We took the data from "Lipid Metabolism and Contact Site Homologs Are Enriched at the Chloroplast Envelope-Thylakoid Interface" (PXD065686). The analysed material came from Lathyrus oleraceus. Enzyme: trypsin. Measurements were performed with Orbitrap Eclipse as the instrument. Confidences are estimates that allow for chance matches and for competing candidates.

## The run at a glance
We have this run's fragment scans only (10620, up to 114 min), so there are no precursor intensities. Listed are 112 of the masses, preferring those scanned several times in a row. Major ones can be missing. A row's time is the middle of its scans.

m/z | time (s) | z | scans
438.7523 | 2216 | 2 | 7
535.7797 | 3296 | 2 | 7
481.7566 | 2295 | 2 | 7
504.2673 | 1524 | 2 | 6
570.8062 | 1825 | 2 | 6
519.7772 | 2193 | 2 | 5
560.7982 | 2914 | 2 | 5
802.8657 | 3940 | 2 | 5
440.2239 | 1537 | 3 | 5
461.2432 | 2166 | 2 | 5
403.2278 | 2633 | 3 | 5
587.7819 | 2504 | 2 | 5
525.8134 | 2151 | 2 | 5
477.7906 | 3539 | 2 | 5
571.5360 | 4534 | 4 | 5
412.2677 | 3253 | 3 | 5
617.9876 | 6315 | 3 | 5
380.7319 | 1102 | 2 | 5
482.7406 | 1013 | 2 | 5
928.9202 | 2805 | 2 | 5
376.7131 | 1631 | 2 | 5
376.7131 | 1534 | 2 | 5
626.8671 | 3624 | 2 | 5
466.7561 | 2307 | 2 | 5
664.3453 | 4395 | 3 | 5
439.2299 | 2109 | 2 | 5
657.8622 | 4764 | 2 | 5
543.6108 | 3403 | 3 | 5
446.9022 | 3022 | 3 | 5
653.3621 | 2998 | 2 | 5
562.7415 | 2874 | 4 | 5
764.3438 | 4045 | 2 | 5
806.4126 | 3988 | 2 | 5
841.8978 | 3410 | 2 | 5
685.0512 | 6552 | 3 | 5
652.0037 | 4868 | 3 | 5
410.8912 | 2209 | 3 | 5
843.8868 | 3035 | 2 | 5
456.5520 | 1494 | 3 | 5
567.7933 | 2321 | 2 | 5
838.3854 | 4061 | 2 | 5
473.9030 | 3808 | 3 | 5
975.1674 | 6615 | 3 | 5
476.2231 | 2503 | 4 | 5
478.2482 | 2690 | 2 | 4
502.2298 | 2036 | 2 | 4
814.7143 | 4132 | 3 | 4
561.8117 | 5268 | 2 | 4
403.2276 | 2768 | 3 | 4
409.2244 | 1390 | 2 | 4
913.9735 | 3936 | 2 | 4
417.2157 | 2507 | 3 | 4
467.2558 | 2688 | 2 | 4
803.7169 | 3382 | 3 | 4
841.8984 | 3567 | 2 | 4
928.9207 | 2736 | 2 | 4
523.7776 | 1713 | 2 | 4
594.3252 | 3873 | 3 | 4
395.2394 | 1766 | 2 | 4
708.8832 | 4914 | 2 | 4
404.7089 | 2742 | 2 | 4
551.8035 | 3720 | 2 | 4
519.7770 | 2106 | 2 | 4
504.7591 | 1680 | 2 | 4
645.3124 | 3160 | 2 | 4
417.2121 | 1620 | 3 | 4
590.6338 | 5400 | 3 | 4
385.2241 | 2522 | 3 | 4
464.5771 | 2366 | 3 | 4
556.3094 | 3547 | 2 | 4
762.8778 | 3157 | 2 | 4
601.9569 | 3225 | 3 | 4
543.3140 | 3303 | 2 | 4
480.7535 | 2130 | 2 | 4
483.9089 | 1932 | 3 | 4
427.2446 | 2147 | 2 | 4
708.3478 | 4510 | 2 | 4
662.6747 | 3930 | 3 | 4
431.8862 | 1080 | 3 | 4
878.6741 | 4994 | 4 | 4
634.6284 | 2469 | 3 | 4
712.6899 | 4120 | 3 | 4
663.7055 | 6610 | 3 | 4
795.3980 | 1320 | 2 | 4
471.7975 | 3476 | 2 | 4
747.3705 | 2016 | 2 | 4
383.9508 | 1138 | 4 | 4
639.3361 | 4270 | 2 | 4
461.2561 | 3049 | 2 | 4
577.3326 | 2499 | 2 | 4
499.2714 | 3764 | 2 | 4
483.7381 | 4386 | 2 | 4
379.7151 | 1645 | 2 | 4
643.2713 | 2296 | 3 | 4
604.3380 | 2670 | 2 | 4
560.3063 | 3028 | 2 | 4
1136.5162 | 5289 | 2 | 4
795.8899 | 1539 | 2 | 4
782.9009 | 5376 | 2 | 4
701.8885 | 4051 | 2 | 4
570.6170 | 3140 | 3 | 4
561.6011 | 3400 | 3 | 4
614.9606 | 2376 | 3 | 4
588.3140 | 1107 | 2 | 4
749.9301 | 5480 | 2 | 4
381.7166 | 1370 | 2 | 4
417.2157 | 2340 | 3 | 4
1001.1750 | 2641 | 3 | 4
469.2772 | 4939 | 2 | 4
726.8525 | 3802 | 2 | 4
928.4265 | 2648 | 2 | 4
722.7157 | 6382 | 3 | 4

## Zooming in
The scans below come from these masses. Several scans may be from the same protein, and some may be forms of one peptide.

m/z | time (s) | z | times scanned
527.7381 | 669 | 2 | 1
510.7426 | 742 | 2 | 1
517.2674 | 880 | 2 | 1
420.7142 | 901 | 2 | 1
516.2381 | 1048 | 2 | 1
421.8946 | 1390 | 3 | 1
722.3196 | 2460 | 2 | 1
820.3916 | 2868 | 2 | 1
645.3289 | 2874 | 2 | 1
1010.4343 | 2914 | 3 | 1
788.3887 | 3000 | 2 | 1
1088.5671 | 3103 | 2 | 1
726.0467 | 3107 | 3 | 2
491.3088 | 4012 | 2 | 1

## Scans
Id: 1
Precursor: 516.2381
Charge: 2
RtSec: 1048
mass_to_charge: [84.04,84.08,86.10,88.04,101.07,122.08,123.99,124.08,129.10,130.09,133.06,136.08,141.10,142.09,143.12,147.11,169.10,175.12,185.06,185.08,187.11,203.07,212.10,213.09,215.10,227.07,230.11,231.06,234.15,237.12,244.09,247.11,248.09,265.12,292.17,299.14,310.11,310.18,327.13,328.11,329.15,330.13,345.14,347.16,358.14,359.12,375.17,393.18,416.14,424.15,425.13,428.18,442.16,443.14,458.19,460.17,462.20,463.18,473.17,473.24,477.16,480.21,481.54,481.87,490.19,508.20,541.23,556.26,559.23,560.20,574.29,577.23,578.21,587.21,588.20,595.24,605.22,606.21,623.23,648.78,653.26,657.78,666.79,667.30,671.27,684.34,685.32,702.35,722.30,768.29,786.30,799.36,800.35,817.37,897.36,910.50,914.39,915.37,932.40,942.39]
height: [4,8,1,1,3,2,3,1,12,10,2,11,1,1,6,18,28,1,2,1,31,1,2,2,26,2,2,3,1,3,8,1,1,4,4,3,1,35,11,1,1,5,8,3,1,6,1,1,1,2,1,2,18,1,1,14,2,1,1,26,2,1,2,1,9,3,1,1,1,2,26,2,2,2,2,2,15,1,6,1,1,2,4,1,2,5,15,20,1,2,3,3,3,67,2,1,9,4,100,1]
Fragment matches:
ion	m/z
y7	932.40
y6	817.37
y2	310.18
a2	187.11
y4	574.29
b2	215.10
y3	473.24
y5	702.35
y1	147.11
y5-NH3	685.32
DDQT internal	460.17
y1-H2O	129.10
imm Y	136.08
DQT-H2O internal	327.13
y1-NH3	130.09
y7-H2O	914.39
DQ internal	244.09
imm K-NH3	84.08
DQT internal	345.14
DDQ internal	359.12
b3	330.13
y5-H2O	684.34
y7-NH3	915.37
y2-H2O	292.17
TY internal	265.12
imm Q-NH3	84.04
TY-CO internal	237.12
y6-H2O	799.36
DQTY internal	508.20
y6-NH3	800.35
imm Q	101.07
DD internal	231.06
QT internal	230.11
QT-H2O internal	212.10
TYY internal	428.18
imm D	88.04
b5-H2O	541.23
b5	559.23
b4	458.19
QTY internal	393.18
DD-CO internal	203.07
b6	722.30
QTY-H2O internal	375.17
TY-H2O internal	247.11
Interpretation: VDDQTYYK
Assignment confidence: confident

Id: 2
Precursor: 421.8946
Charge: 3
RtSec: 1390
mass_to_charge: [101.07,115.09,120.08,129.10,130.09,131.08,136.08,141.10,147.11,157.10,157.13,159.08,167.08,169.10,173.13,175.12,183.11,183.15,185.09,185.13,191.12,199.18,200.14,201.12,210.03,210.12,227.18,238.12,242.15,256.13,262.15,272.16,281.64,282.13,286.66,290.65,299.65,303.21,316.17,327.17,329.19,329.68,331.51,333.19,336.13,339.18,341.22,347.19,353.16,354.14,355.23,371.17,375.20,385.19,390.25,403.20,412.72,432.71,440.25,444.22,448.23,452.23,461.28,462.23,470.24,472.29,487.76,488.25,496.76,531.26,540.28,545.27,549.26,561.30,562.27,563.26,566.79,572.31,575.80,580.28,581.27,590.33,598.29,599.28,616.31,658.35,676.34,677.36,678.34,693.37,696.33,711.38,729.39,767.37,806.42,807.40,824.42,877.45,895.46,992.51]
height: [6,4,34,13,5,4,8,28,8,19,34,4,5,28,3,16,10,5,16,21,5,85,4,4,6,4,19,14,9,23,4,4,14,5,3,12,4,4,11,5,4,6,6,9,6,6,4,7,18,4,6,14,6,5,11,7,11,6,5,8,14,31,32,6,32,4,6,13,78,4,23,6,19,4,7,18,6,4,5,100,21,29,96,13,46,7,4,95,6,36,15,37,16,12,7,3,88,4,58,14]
Fragment matches:
ion	m/z
y6	677.36
y7	824.42
y9²⁺	496.76
y8	895.46
imm F	120.08
a2	157.13
y4	461.28
y5	590.33
ASP internal	256.13
y10²⁺	540.28
b2	185.13
y9	992.51
ASP-H2O internal	238.12
y9-NH3²⁺	488.25
y1-H2O	129.10
y3	390.25
y7²⁺	412.72
PAF internal	316.17
EASR internal	444.22
y1	147.11
SPAF internal	403.20
y7-H2O	806.42
y9³⁺	331.51
y11-H2O²⁺	566.79
y6²⁺	339.18
y9-H2O²⁺	487.76
y11²⁺	575.80
b5	440.25
ASPA internal	327.17
y1-NH3	130.09
y5-H2O	572.31
y8-H2O	877.45
b3	272.16
y2	303.21
y5-H2O²⁺	286.66
y7-NH3	807.40
Interpretation: IASPAFSEASRK
Assignment confidence: confident

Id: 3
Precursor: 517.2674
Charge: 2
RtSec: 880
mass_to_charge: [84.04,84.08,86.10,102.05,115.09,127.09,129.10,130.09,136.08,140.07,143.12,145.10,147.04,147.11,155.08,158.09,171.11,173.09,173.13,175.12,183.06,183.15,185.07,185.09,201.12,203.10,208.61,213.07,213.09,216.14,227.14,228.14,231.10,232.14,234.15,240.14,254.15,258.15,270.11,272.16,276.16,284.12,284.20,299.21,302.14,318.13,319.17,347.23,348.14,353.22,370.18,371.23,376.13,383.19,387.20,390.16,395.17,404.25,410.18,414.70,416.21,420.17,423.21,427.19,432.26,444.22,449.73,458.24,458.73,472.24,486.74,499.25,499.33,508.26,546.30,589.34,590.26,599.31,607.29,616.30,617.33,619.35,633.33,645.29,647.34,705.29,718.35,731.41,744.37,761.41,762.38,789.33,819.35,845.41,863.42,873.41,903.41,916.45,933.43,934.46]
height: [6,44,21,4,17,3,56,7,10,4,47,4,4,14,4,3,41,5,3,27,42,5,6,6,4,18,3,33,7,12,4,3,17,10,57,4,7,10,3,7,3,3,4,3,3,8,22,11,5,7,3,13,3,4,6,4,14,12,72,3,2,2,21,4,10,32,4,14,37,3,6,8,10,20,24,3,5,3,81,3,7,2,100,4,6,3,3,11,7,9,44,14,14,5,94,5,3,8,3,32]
Fragment matches:
ion	m/z
y6	633.33
y8	863.42
a2	143.12
y7	762.38
b2	171.11
y9-H2O²⁺	458.73
y9	934.46
y1	175.12
y5	546.30
y3	319.17
imm L/I	86.10
y8-H2O²⁺	423.21
precursor-H2O²⁺	508.26
TE-CO internal	203.10
TE internal	231.10
y2	232.14
LSG internal	258.15
y4	432.26
y9-H2O	916.45
TE-H2O internal	213.09
b3	272.16
b3-H2O	254.15
y7-H2O	744.37
imm E-H2O	84.04
y8-H2O	845.41
AT internal	173.09
AT-CO internal	145.10
LSG-H2O internal	240.14
LS internal	201.12
b4-H2O	383.19
AT-H2O internal	155.08
imm E	102.05
y6-NH3	616.30
y1-NH3	158.09
y3-NH3	302.14
LS-CO internal	173.13
NL internal	228.14
Interpretation: VATESNLSGR
Assignment confidence: confident

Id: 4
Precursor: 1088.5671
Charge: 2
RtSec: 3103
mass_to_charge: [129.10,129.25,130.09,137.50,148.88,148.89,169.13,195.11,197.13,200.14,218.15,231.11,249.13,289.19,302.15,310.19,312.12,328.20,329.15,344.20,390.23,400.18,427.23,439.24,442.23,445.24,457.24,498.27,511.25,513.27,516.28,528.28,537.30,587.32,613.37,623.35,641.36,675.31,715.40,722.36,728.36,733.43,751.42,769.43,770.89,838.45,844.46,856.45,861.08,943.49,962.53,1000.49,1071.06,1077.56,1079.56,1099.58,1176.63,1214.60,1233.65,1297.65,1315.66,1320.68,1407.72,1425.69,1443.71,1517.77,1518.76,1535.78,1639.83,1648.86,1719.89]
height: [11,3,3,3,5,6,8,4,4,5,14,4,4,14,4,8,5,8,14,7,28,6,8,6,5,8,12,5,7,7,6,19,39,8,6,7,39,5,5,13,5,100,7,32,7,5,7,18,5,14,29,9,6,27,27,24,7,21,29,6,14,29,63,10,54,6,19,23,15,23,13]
Fragment matches:
ion	m/z
y7	733.43
y14	1407.72
b14	1443.71
y5	537.30
b6	641.36
b7	769.43
y12	1233.65
y9	962.53
y13	1320.68
y4	390.23
precursor-H2O²⁺	1079.56
y10	1077.56
b11	1099.58
y15	1535.78
y16	1648.86
b12	1214.60
b5	528.28
b8	856.45
b16	1639.83
b13	1315.66
b9	943.49
AQE internal	329.15
y2	218.15
y3	289.19
y17	1719.89
b14²⁺	722.36
b4	457.24
y1-H2O	129.10
b3-H2O	310.19
PVFTAA internal	587.32
PVFT internal	445.24
PV-CO internal	169.13
b3	328.20
PVF internal	344.20
b15²⁺	770.89
y11	1176.63
b6-H2O	623.35
y8-NH3	844.46
b5-NH3	511.25
b7-H2O	751.42
a6	613.37
b13-H2O	1297.65
y15-H2O	1517.77
b4-H2O	439.24
b2	200.14
b8-H2O	838.45
QEAL internal	442.23
PV internal	197.13
y1-NH3	130.09
Interpretation: KAQEALQSSGVDTQPVFTAAK
Assignment confidence: confident

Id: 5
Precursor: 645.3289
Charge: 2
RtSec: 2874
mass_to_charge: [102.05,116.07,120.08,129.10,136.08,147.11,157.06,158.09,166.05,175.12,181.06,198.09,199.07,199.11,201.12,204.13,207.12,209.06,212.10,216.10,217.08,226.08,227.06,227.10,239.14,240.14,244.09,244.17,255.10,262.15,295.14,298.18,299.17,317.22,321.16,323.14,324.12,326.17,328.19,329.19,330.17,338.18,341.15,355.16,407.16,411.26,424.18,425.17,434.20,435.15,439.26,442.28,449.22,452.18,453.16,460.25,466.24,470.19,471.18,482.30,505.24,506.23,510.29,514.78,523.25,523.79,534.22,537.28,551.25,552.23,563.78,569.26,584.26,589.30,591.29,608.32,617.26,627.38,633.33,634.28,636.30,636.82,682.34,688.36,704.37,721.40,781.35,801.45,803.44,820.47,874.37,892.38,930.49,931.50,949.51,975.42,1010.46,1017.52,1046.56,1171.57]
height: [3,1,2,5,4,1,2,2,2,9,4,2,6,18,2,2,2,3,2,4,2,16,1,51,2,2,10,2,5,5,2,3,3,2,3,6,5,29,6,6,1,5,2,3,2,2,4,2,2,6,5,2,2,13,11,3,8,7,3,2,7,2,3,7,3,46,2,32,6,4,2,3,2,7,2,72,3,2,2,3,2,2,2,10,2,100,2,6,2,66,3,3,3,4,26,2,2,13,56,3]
Fragment matches:
ion	m/z
y6	721.40
y5	608.32
y7	820.47
y9	1046.56
PE internal	227.10
y9²⁺	523.79
y4	537.28
PEV internal	326.17
y8	949.51
PE-CO internal	199.11
b2-H2O	226.08
b4-H2O	452.18
b4-NH3	453.16
b2	244.09
y1	175.12
y3	466.24
y9-H2O²⁺	514.78
b4	470.19
b3-H2O	323.14
b5-H2O	551.25
b3-NH3	324.12
y2	338.18
PEVL internal	439.26
b5-NH3	552.23
imm Y	136.08
y8-H2O	931.50
a2	216.10
PEVLA internal	510.29
y2-NH3	321.16
b5	569.26
a1	102.05
b3	341.15
y6-NH3	704.37
precursor-NH3²⁺	636.82
NP internal	212.10
y5-NH3	591.29
AAQY internal	434.20
y7-NH3	803.44
b6	682.34
y3-NH3	449.22
y1-NH3	158.09
b2-NH3	227.06
Interpretation: ENPEVLAAQYR
Assignment confidence: confident

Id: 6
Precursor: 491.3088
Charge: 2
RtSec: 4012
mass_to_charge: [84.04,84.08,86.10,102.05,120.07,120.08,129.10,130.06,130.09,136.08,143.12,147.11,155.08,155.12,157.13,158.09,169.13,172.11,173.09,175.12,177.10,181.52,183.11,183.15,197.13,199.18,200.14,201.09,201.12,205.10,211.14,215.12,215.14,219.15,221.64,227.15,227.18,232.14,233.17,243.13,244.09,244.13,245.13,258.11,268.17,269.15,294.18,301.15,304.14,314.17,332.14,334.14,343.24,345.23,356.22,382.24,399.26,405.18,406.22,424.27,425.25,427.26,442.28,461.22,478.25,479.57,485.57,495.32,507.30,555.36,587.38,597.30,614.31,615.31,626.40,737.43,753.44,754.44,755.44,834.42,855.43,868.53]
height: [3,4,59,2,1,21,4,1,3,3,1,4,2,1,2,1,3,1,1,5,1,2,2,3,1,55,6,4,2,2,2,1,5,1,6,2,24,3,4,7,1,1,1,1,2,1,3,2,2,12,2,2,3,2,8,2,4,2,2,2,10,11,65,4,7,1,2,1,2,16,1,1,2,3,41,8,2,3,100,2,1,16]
Fragment matches:
ion	m/z
y7	755.44
y4	442.28
imm L/I	86.10
a2	199.18
y6	626.40
b2	227.18
y5	555.36
y8	868.53
LEA internal	314.17
b4	427.26
y4-NH3	425.25
b3	356.22
y7-H2O	737.43
LE internal	243.13
y4²⁺	221.64
y1	175.12
LE-CO internal	215.14
EA internal	201.09
a4	399.26
imm E-H2O	84.04
IP-CO internal	183.15
y2	232.14
imm E	102.05
PLG internal	268.17
IP internal	211.14
EA-CO internal	173.09
y1-NH3	158.09
y2-NH3	215.12
Interpretation: ILEAIPLGR
Assignment confidence: confident

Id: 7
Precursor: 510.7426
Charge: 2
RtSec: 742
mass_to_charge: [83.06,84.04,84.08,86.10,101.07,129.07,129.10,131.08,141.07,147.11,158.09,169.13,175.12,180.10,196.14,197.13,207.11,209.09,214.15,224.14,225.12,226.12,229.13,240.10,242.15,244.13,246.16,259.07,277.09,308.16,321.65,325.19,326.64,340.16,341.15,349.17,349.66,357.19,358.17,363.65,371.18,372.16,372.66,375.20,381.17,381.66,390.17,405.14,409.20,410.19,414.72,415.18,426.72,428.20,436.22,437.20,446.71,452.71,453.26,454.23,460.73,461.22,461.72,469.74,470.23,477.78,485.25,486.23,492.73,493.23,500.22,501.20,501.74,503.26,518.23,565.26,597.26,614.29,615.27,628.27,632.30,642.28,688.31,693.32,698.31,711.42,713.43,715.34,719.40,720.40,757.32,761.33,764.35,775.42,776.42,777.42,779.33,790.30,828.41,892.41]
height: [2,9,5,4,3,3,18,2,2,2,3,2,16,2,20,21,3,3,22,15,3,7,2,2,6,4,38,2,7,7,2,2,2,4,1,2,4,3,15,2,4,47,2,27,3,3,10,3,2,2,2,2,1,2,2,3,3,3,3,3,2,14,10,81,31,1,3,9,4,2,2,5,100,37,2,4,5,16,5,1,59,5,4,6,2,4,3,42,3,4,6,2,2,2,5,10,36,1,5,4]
Fragment matches:
ion	m/z
precursor-H2O²⁺	501.74
y5	632.30
b3-NH3	372.16
y6-CH4SO	715.34
y2	246.16
y4	503.26
y6	779.33
y3	375.20
a2	214.15
y1	175.12
y5-H2O	614.29
b2-H2O	224.14
y3-NH3	358.17
y6²⁺	390.17
y4-NH3	486.23
imm E-H2O	84.04
M[Oxidation]E internal	277.09
b2	242.15
b6-H2O	757.32
y5-NH3	615.27
b4-NH3	501.20
y7	892.41
b3-H2O	371.18
imm L/I	86.10
b2-NH3	225.12
a1	101.07
y3-H2O	357.19
y6-NH3²⁺	381.66
y1-NH3	158.09
y6-H2O²⁺	381.17
y4-H2O	485.25
M[Oxidation]EQ internal	405.14
y7²⁺	446.71
b4-CH4SO	454.23
b4-H2O	500.22
y2-NH3	229.13
M[Oxidation]E-H2O internal	259.07
y7-CH4SO²⁺	414.72
b3-CH4SO	325.19
b4	518.23
y6-H2O	761.33
b5-H2O	628.27
Interpretation: QLM[Oxidation]EQEAR
Assignment confidence: confident

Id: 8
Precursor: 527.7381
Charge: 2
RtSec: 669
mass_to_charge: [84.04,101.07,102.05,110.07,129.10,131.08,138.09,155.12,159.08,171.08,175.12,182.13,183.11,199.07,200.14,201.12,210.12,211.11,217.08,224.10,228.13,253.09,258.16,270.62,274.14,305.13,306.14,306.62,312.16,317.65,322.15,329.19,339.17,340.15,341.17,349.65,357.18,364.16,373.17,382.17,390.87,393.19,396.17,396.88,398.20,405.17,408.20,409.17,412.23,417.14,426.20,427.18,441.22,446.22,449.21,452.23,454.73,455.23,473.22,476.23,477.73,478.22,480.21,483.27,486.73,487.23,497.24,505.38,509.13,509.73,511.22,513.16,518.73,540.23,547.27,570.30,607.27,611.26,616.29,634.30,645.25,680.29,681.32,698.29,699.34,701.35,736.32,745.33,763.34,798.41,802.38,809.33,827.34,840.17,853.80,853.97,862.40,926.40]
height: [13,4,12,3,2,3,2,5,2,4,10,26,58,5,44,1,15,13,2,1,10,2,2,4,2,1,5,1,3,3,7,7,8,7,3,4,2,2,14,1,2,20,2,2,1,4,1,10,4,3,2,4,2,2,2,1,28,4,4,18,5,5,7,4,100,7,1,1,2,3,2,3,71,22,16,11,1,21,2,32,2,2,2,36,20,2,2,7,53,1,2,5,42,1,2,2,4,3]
Fragment matches:
ion	m/z
precursor-H2O²⁺	518.73
y7-CH4SO	763.34
a2	200.14
y7	827.34
y6	698.29
y6-CH4SO	634.30
y4	540.23
y5	611.26
y3	393.19
y4-CH4SO	476.23
y5-CH4SO	547.27
b2-H2O	210.12
b2-NH3	211.11
imm E-H2O	84.04
imm E	102.05
b2	228.13
y1	175.12
b3-H2O	339.17
b3-NH3	340.15
y2	322.15
y3-CH4SO	329.19
y7-H2O	809.33
y5²⁺	306.14
y7-H2O²⁺	405.17
y4²⁺	270.62
y8-CH4SO	862.40
b4-NH3	427.18
y6²⁺	349.65
a1	101.07
y6-CH4SO²⁺	317.65
y8	926.40
b4-H2O	426.20
y2-CH4SO	258.16
b6-NH3	645.25
b3	357.18
y6-H2O	680.29
y5-CH4SO²⁺	274.14
b5-H2O	497.24
y2-NH3	305.13
Interpretation: QVESAM[Oxidation]AM[Oxidation]R
Assignment confidence: confident

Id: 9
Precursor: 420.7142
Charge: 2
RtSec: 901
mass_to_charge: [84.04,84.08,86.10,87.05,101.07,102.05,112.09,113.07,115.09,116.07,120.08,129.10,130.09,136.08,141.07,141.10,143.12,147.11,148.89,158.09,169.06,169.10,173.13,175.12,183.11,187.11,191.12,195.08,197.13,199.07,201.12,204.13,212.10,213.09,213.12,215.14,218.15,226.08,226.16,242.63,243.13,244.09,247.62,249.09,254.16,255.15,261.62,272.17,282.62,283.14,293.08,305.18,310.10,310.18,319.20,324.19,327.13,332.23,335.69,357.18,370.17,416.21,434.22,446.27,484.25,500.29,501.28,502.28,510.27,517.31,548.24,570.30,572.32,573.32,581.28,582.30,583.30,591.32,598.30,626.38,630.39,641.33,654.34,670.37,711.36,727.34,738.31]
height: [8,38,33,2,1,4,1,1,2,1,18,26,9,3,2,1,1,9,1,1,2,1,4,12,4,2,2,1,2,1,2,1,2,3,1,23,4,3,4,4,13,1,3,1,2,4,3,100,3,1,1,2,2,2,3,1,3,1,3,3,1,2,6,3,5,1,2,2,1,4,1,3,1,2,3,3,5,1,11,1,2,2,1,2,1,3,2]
Fragment matches:
ion	m/z
y2	272.17
imm L/I	86.10
a2	215.14
b2	243.13
y1	175.12
y5	598.30
imm E-H2O	84.04
y4	484.25
imm E	102.05
y2-NH3	255.15
y4²⁺	242.63
y6	727.34
NPD internal	327.13
PD internal	213.09
EN-H2O internal	226.08
b3	357.18
imm N	87.05
y2-H2O	254.16
NP internal	212.10
EN internal	244.09
imm R-NH3	112.09
y1-NH3	158.09
y3-NH3	370.17
Interpretation: LENPDPR
Assignment confidence: probable

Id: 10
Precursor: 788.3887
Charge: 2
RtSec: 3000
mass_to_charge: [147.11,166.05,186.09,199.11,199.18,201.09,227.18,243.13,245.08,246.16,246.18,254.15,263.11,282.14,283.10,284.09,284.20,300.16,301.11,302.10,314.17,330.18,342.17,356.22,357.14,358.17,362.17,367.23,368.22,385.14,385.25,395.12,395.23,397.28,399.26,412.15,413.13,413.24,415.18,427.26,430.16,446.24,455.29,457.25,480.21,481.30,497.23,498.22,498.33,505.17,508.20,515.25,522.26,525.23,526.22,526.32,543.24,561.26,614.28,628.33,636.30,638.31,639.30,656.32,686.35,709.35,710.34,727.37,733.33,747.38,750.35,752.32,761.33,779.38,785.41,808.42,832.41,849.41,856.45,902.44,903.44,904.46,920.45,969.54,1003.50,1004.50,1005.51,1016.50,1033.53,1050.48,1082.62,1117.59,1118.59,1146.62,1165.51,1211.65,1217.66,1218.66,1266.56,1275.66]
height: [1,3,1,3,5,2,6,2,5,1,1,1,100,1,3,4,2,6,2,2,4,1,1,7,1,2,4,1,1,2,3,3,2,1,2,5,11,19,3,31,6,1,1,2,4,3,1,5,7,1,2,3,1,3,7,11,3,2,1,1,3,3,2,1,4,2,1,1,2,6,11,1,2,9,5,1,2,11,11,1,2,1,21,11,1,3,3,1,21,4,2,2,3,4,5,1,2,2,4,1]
Fragment matches:
ion	m/z
EILA internal	427.26
y9	1033.53
y8	920.45
y7	849.41
y6	750.35
b4-NH3	413.13
y9-CH4SO	969.54
y8-CH4SO	856.45
precursor-H2O²⁺	779.38
EIL internal	356.22
b5-NH3	526.22
b4	430.16
y7-CH4SO	785.41
b4-H2O	412.15
b3-NH3	284.09
y6-CH4SO	686.35
y10	1146.62
b5	543.24
b3-H2O	283.10
a5	515.25
b5-H2O	525.23
b6-H2O	638.31
y5	636.30
GDEI internal	415.18
b6-NH3	639.30
y10-CH4SO	1082.62
b3	301.11
LAV internal	284.20
b7-H2O	709.35
GDE internal	302.10
y11	1275.66
ILAV internal	397.28
b6	656.32
NNM[Oxidation]E internal	505.17
b8-H2O	808.42
b7-NH3	710.34
y1	147.11
y8-H2O	902.44
y2	246.18
y4	522.26
y9-NH3	1016.50
b2	186.09
a6	628.33
b7	727.37
Interpretation: QGDEILAVNNM[Oxidation]EVK
Assignment confidence: confident

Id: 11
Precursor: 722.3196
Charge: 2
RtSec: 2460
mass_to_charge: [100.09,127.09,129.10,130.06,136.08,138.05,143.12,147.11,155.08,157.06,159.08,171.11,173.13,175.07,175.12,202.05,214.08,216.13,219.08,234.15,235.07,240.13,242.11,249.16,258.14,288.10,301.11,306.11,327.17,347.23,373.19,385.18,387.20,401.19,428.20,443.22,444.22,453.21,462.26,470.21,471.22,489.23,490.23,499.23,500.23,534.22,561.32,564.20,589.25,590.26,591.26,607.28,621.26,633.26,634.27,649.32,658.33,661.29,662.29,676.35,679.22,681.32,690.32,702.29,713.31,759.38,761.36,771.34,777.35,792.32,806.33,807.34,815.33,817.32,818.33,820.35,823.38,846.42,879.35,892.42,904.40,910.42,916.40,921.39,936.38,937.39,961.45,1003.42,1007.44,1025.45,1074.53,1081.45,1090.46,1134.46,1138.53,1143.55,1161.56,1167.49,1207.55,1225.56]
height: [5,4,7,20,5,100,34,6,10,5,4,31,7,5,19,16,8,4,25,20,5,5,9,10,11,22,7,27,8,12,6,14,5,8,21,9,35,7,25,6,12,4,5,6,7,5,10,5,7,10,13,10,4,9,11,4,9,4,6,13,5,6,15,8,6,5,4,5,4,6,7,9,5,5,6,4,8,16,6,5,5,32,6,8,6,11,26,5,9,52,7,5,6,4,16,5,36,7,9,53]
Fragment matches:
ion	m/z
y11	1225.56
y9	1025.45
y11-CH4SO	1161.56
y8	910.42
b3	306.11
y9-CH4SO	961.45
b2	219.08
y4	462.26
b3-H2O	288.10
y2	234.15
y10	1138.53
y8-CH4SO	846.42
precursor-CH4SO²⁺	690.32
y6	676.35
y3	347.23
b2-CH4SO	155.08
y5	561.32
y9-H2O	1007.44
y11-H2O	1207.55
b3-CH4SO	242.11
y7	823.38
b4-H2O	401.19
y1-H2O	129.10
y10-CH4SO	1074.53
y1	147.11
b5	534.22
y2-H2O	216.13
Interpretation: AM[Oxidation]SLDSM[Oxidation]DVDLSK
Assignment confidence: confident

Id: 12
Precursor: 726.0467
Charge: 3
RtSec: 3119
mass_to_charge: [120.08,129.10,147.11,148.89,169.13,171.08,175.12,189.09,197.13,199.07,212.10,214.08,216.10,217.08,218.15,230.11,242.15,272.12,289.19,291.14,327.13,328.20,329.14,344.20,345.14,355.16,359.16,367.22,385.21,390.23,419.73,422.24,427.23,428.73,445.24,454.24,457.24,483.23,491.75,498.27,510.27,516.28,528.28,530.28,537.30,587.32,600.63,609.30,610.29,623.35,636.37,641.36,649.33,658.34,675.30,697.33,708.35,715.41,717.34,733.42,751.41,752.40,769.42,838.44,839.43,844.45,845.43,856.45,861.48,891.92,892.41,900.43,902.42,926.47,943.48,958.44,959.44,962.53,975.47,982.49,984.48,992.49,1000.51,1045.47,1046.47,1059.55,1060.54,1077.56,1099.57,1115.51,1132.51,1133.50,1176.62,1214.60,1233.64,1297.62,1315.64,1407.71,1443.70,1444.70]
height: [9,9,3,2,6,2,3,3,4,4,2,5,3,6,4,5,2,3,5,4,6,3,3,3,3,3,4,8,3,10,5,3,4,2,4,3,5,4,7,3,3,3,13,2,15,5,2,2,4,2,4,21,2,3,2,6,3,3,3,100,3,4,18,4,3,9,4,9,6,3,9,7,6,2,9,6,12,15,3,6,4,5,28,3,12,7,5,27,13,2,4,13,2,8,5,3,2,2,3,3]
Same neutral mass as scan 4, in a different charge state and at about the same time. The peaks in common include that scan's y4, y5, y7, y9, y10, y11, y12 and y14.
Fragment matches:
ion	m/z
y7	733.42
b10	1000.51
y10	1077.56
b6	641.36
b7	769.42
y9	962.53
y5	537.30
b5	528.28
b11	1099.57
y4	390.23
y1-H2O	129.10
b8	856.45
y8-NH3	844.45
b9	943.48
imm F	120.08
y7²⁺	367.22
b12	1214.60
b10-H2O²⁺	491.75
y10-H2O	1059.55
PV-CO internal	169.13
b10-H2O	982.49
y8	861.48
DT internal	217.08
DTQ-H2O internal	327.13
y12	1233.64
b4	457.24
TQ internal	230.11
b8-H2O²⁺	419.73
PVFTAA internal	587.32
y3	289.19
y6	636.37
PV internal	197.13
SGVD internal	359.16
DT-H2O internal	199.07
b7-NH3	752.40
b8-H2O	838.44
y2	218.15
PVFT internal	445.24
b7²⁺	385.21
PVFTA internal	516.28
QS internal	216.10
AQE internal	329.14
b5-H2O	510.27
y7-H2O	715.41
b14 iso1	1444.70
b8-NH3	839.43
DT-CO internal	189.09
b3	328.20
DTQ internal	345.14
y8-H2O²⁺	422.24
b14	1443.70
PVF internal	344.20
GVD internal	272.12
b7-H2O	751.41
y1	147.11
b6-H2O	623.35
LQ internal	242.15
y11	1176.62
y14	1407.71
b8²⁺	428.73
b13	1315.64
TQ-H2O internal	212.10
b13-H2O²⁺	649.33
Interpretation: KAQEALQSSGVDTQPVFTAAK
Assignment confidence: confident

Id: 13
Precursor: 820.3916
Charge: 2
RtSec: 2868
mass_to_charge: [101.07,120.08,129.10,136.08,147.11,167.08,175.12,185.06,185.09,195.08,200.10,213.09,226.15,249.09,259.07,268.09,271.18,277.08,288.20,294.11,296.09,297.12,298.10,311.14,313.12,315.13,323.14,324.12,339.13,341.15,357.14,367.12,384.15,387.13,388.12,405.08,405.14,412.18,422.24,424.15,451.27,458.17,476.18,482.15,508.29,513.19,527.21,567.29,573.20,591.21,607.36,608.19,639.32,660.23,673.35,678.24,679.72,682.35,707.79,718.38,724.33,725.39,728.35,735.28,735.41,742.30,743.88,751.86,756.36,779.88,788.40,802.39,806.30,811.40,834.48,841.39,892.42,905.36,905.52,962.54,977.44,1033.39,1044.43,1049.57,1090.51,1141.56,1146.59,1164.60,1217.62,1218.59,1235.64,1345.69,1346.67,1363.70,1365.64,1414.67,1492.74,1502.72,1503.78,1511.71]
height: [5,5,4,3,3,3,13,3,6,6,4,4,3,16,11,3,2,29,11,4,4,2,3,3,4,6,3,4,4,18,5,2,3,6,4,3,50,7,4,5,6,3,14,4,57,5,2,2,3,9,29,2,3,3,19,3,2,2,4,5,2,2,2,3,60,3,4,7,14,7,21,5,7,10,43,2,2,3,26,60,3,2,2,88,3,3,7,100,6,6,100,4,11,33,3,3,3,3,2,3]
Fragment matches:
ion	m/z
y11	1164.60
y12	1235.64
y10	1049.57
y6	735.41
y9	962.54
y4	508.29
b3	405.14
y7	834.48
y13	1363.70
b2	277.08
y5	607.36
y8	905.52
precursor-CH4SO²⁺	788.40
y13-H2O²⁺	673.35
b3-CH4SO	341.15
a2	249.09
b4	476.18
y1	175.12
y13-NH3	1346.67
b2-H2O	259.07
y2	288.20
b5	591.21
b4-CH4SO	412.18
b8	806.30
y11-H2O	1146.59
QAD internal	315.13
y12-H2O	1217.62
y3	451.27
b3-H2O	387.13
imm Q	101.07
y6-NH3	718.38
y13-H2O	1345.69
b3-NH3	388.12
QA internal	200.10
b2-CH4SO	213.09
b6	678.24
imm Y	136.08
y14	1492.74
b4-H2O	458.17
b8-CH4SO	742.30
b6-H2O	660.23
b5-H2O	573.20
y2-NH3	271.18
y13²⁺	682.35
b5-CH4SO	527.21
Interpretation: M[Oxidation]EQADSGAVQVGYIR
Assignment confidence: confident

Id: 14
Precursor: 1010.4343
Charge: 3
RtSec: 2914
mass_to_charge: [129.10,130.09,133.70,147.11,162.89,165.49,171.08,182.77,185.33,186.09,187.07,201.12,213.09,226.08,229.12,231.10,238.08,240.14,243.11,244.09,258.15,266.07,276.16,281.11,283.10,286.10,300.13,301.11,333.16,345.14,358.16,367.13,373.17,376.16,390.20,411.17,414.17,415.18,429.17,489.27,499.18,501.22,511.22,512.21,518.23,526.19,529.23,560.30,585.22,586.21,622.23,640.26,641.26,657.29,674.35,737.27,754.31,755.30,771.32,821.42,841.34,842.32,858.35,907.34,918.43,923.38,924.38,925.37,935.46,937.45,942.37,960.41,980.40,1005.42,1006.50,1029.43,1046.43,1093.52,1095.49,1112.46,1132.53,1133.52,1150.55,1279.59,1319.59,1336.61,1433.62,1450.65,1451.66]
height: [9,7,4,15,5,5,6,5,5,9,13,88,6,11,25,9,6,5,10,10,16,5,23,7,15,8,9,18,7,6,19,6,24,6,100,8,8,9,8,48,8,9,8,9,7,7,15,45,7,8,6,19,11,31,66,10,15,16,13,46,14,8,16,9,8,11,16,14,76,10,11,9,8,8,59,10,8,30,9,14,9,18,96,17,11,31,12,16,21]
Fragment matches:
ion	m/z
y3	390.20
y11	1150.55
a2	201.12
y8	935.46
y6	674.35
y9	1006.50
y4	489.27
y7	821.42
y5	560.30
y13	1336.61
b6	657.29
y10	1093.52
b2	229.12
y3-NH3	373.17
y2	276.16
y14 iso1	1451.66
b3	358.16
b6-NH3	640.26
EGN internal	301.11
y11-NH3	1133.52
y12	1279.59
y2-H2O	258.15
b8	858.35
y14	1450.65
y1	147.11
b5	529.23
EGN-H2O internal	283.10
b7-NH3	754.31
b8-NH3	841.34
EG internal	187.07
b7	771.32
y14-NH3	1433.62
b9-NH3	942.37
y13-NH3	1319.59
EN-H2O internal	226.08
NQ internal	243.11
EN internal	244.09
AN internal	186.09
b4	415.18
TE internal	231.10
GNQ internal	300.13
y1-H2O	129.10
y11-H2O	1132.53
EGNQ internal	429.17
b10	1046.43
y8-NH3	918.43
GNQN internal	414.17
b5-H2O	511.22
y1-NH3	130.09
ANF internal	333.16
TEN internal	345.14
TE-H2O internal	213.09
Interpretation: DLEGNQNSTSTSDTENGEGSANFNAVNEK
Assignment confidence: confident

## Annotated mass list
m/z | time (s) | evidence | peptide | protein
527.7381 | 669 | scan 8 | QVESAM[Oxidation]AM[Oxidation]R | ALBINO3-like protein 1 (A0A9D4WQV0)
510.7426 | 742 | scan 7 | QLM[Oxidation]EQEAR | ALBINO3-like protein 1 (A0A9D4WQV0)
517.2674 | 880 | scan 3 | VATESNLSGR | mitochondrial processing peptidase (A0A9D4Y4M4)
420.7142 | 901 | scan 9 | LENPDPR | mitochondrial processing peptidase (A0A9D4Y4M4)
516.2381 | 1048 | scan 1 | VDDQTYYK | PsbP domain-containing protein 6 (A0A9D4XYQ7)
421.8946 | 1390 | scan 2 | IASPAFSEASRK | Rhodanese domain-containing protein (A0A9D5ARN7)
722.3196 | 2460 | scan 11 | AM[Oxidation]SLDSM[Oxidation]DVDLSK | CGL160/ATPI domain-containing protein (A0A9D4ZZC8)
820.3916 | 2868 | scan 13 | M[Oxidation]EQADSGAVQVGYIR | C-terminal processing peptidase (A0A9D4VIZ7)
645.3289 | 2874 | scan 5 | ENPEVLAAQYR | CGL160/ATPI domain-containing protein (A0A9D4ZZC8)
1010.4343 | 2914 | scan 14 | DLEGNQNSTSTSDTENGEGSANFNAVNEK | ALBINO3-like protein 1 (A0A9D4WQV0)
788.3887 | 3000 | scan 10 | QGDEILAVNNM[Oxidation]EVK | C-terminal processing peptidase (A0A9D4VIZ7)
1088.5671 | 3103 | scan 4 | KAQEALQSSGVDTQPVFTAAK | Rhodanese domain-containing protein (A0A9D5ARN7)
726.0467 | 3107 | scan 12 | KAQEALQSSGVDTQPVFTAAK | Rhodanese domain-containing protein (A0A9D5ARN7)
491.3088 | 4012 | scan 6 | ILEAIPLGR | 3-oxoacyl-[acyl-carrier-protein] reductase (A0A9D5AFT2)

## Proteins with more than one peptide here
- Scans 2, 4 and 12: 2 peptides of Rhodanese domain-containing protein (KIW84_041506, A0A9D5ARN7). These scans cover residues 122-153 of its 389 residues.
- Scans 3 and 9: 2 peptides of mitochondrial processing peptidase (KIW84_034697, A0A9D4Y4M4). These scans cover residues 69-75 and 109-118 of its 532 residues.
- Scans 5 and 11: 2 peptides of CGL160/ATPI domain-containing protein (KIW84_073667, A0A9D4ZZC8). These scans cover residues 115-127 and 192-202 of its 343 residues.
- Scans 7, 8 and 14: 3 peptides of ALBINO3-like protein 1 (KIW84_052808, A0A9D4WQV0). These scans cover residues 154-162, 403-410 and 472-500 of its 531 residues.
- Scans 10 and 13: 2 peptides of C-terminal processing peptidase (KIW84_071701, A0A9D4VIZ7). These scans cover residues 211-224 and 274-288 of its 466 residues.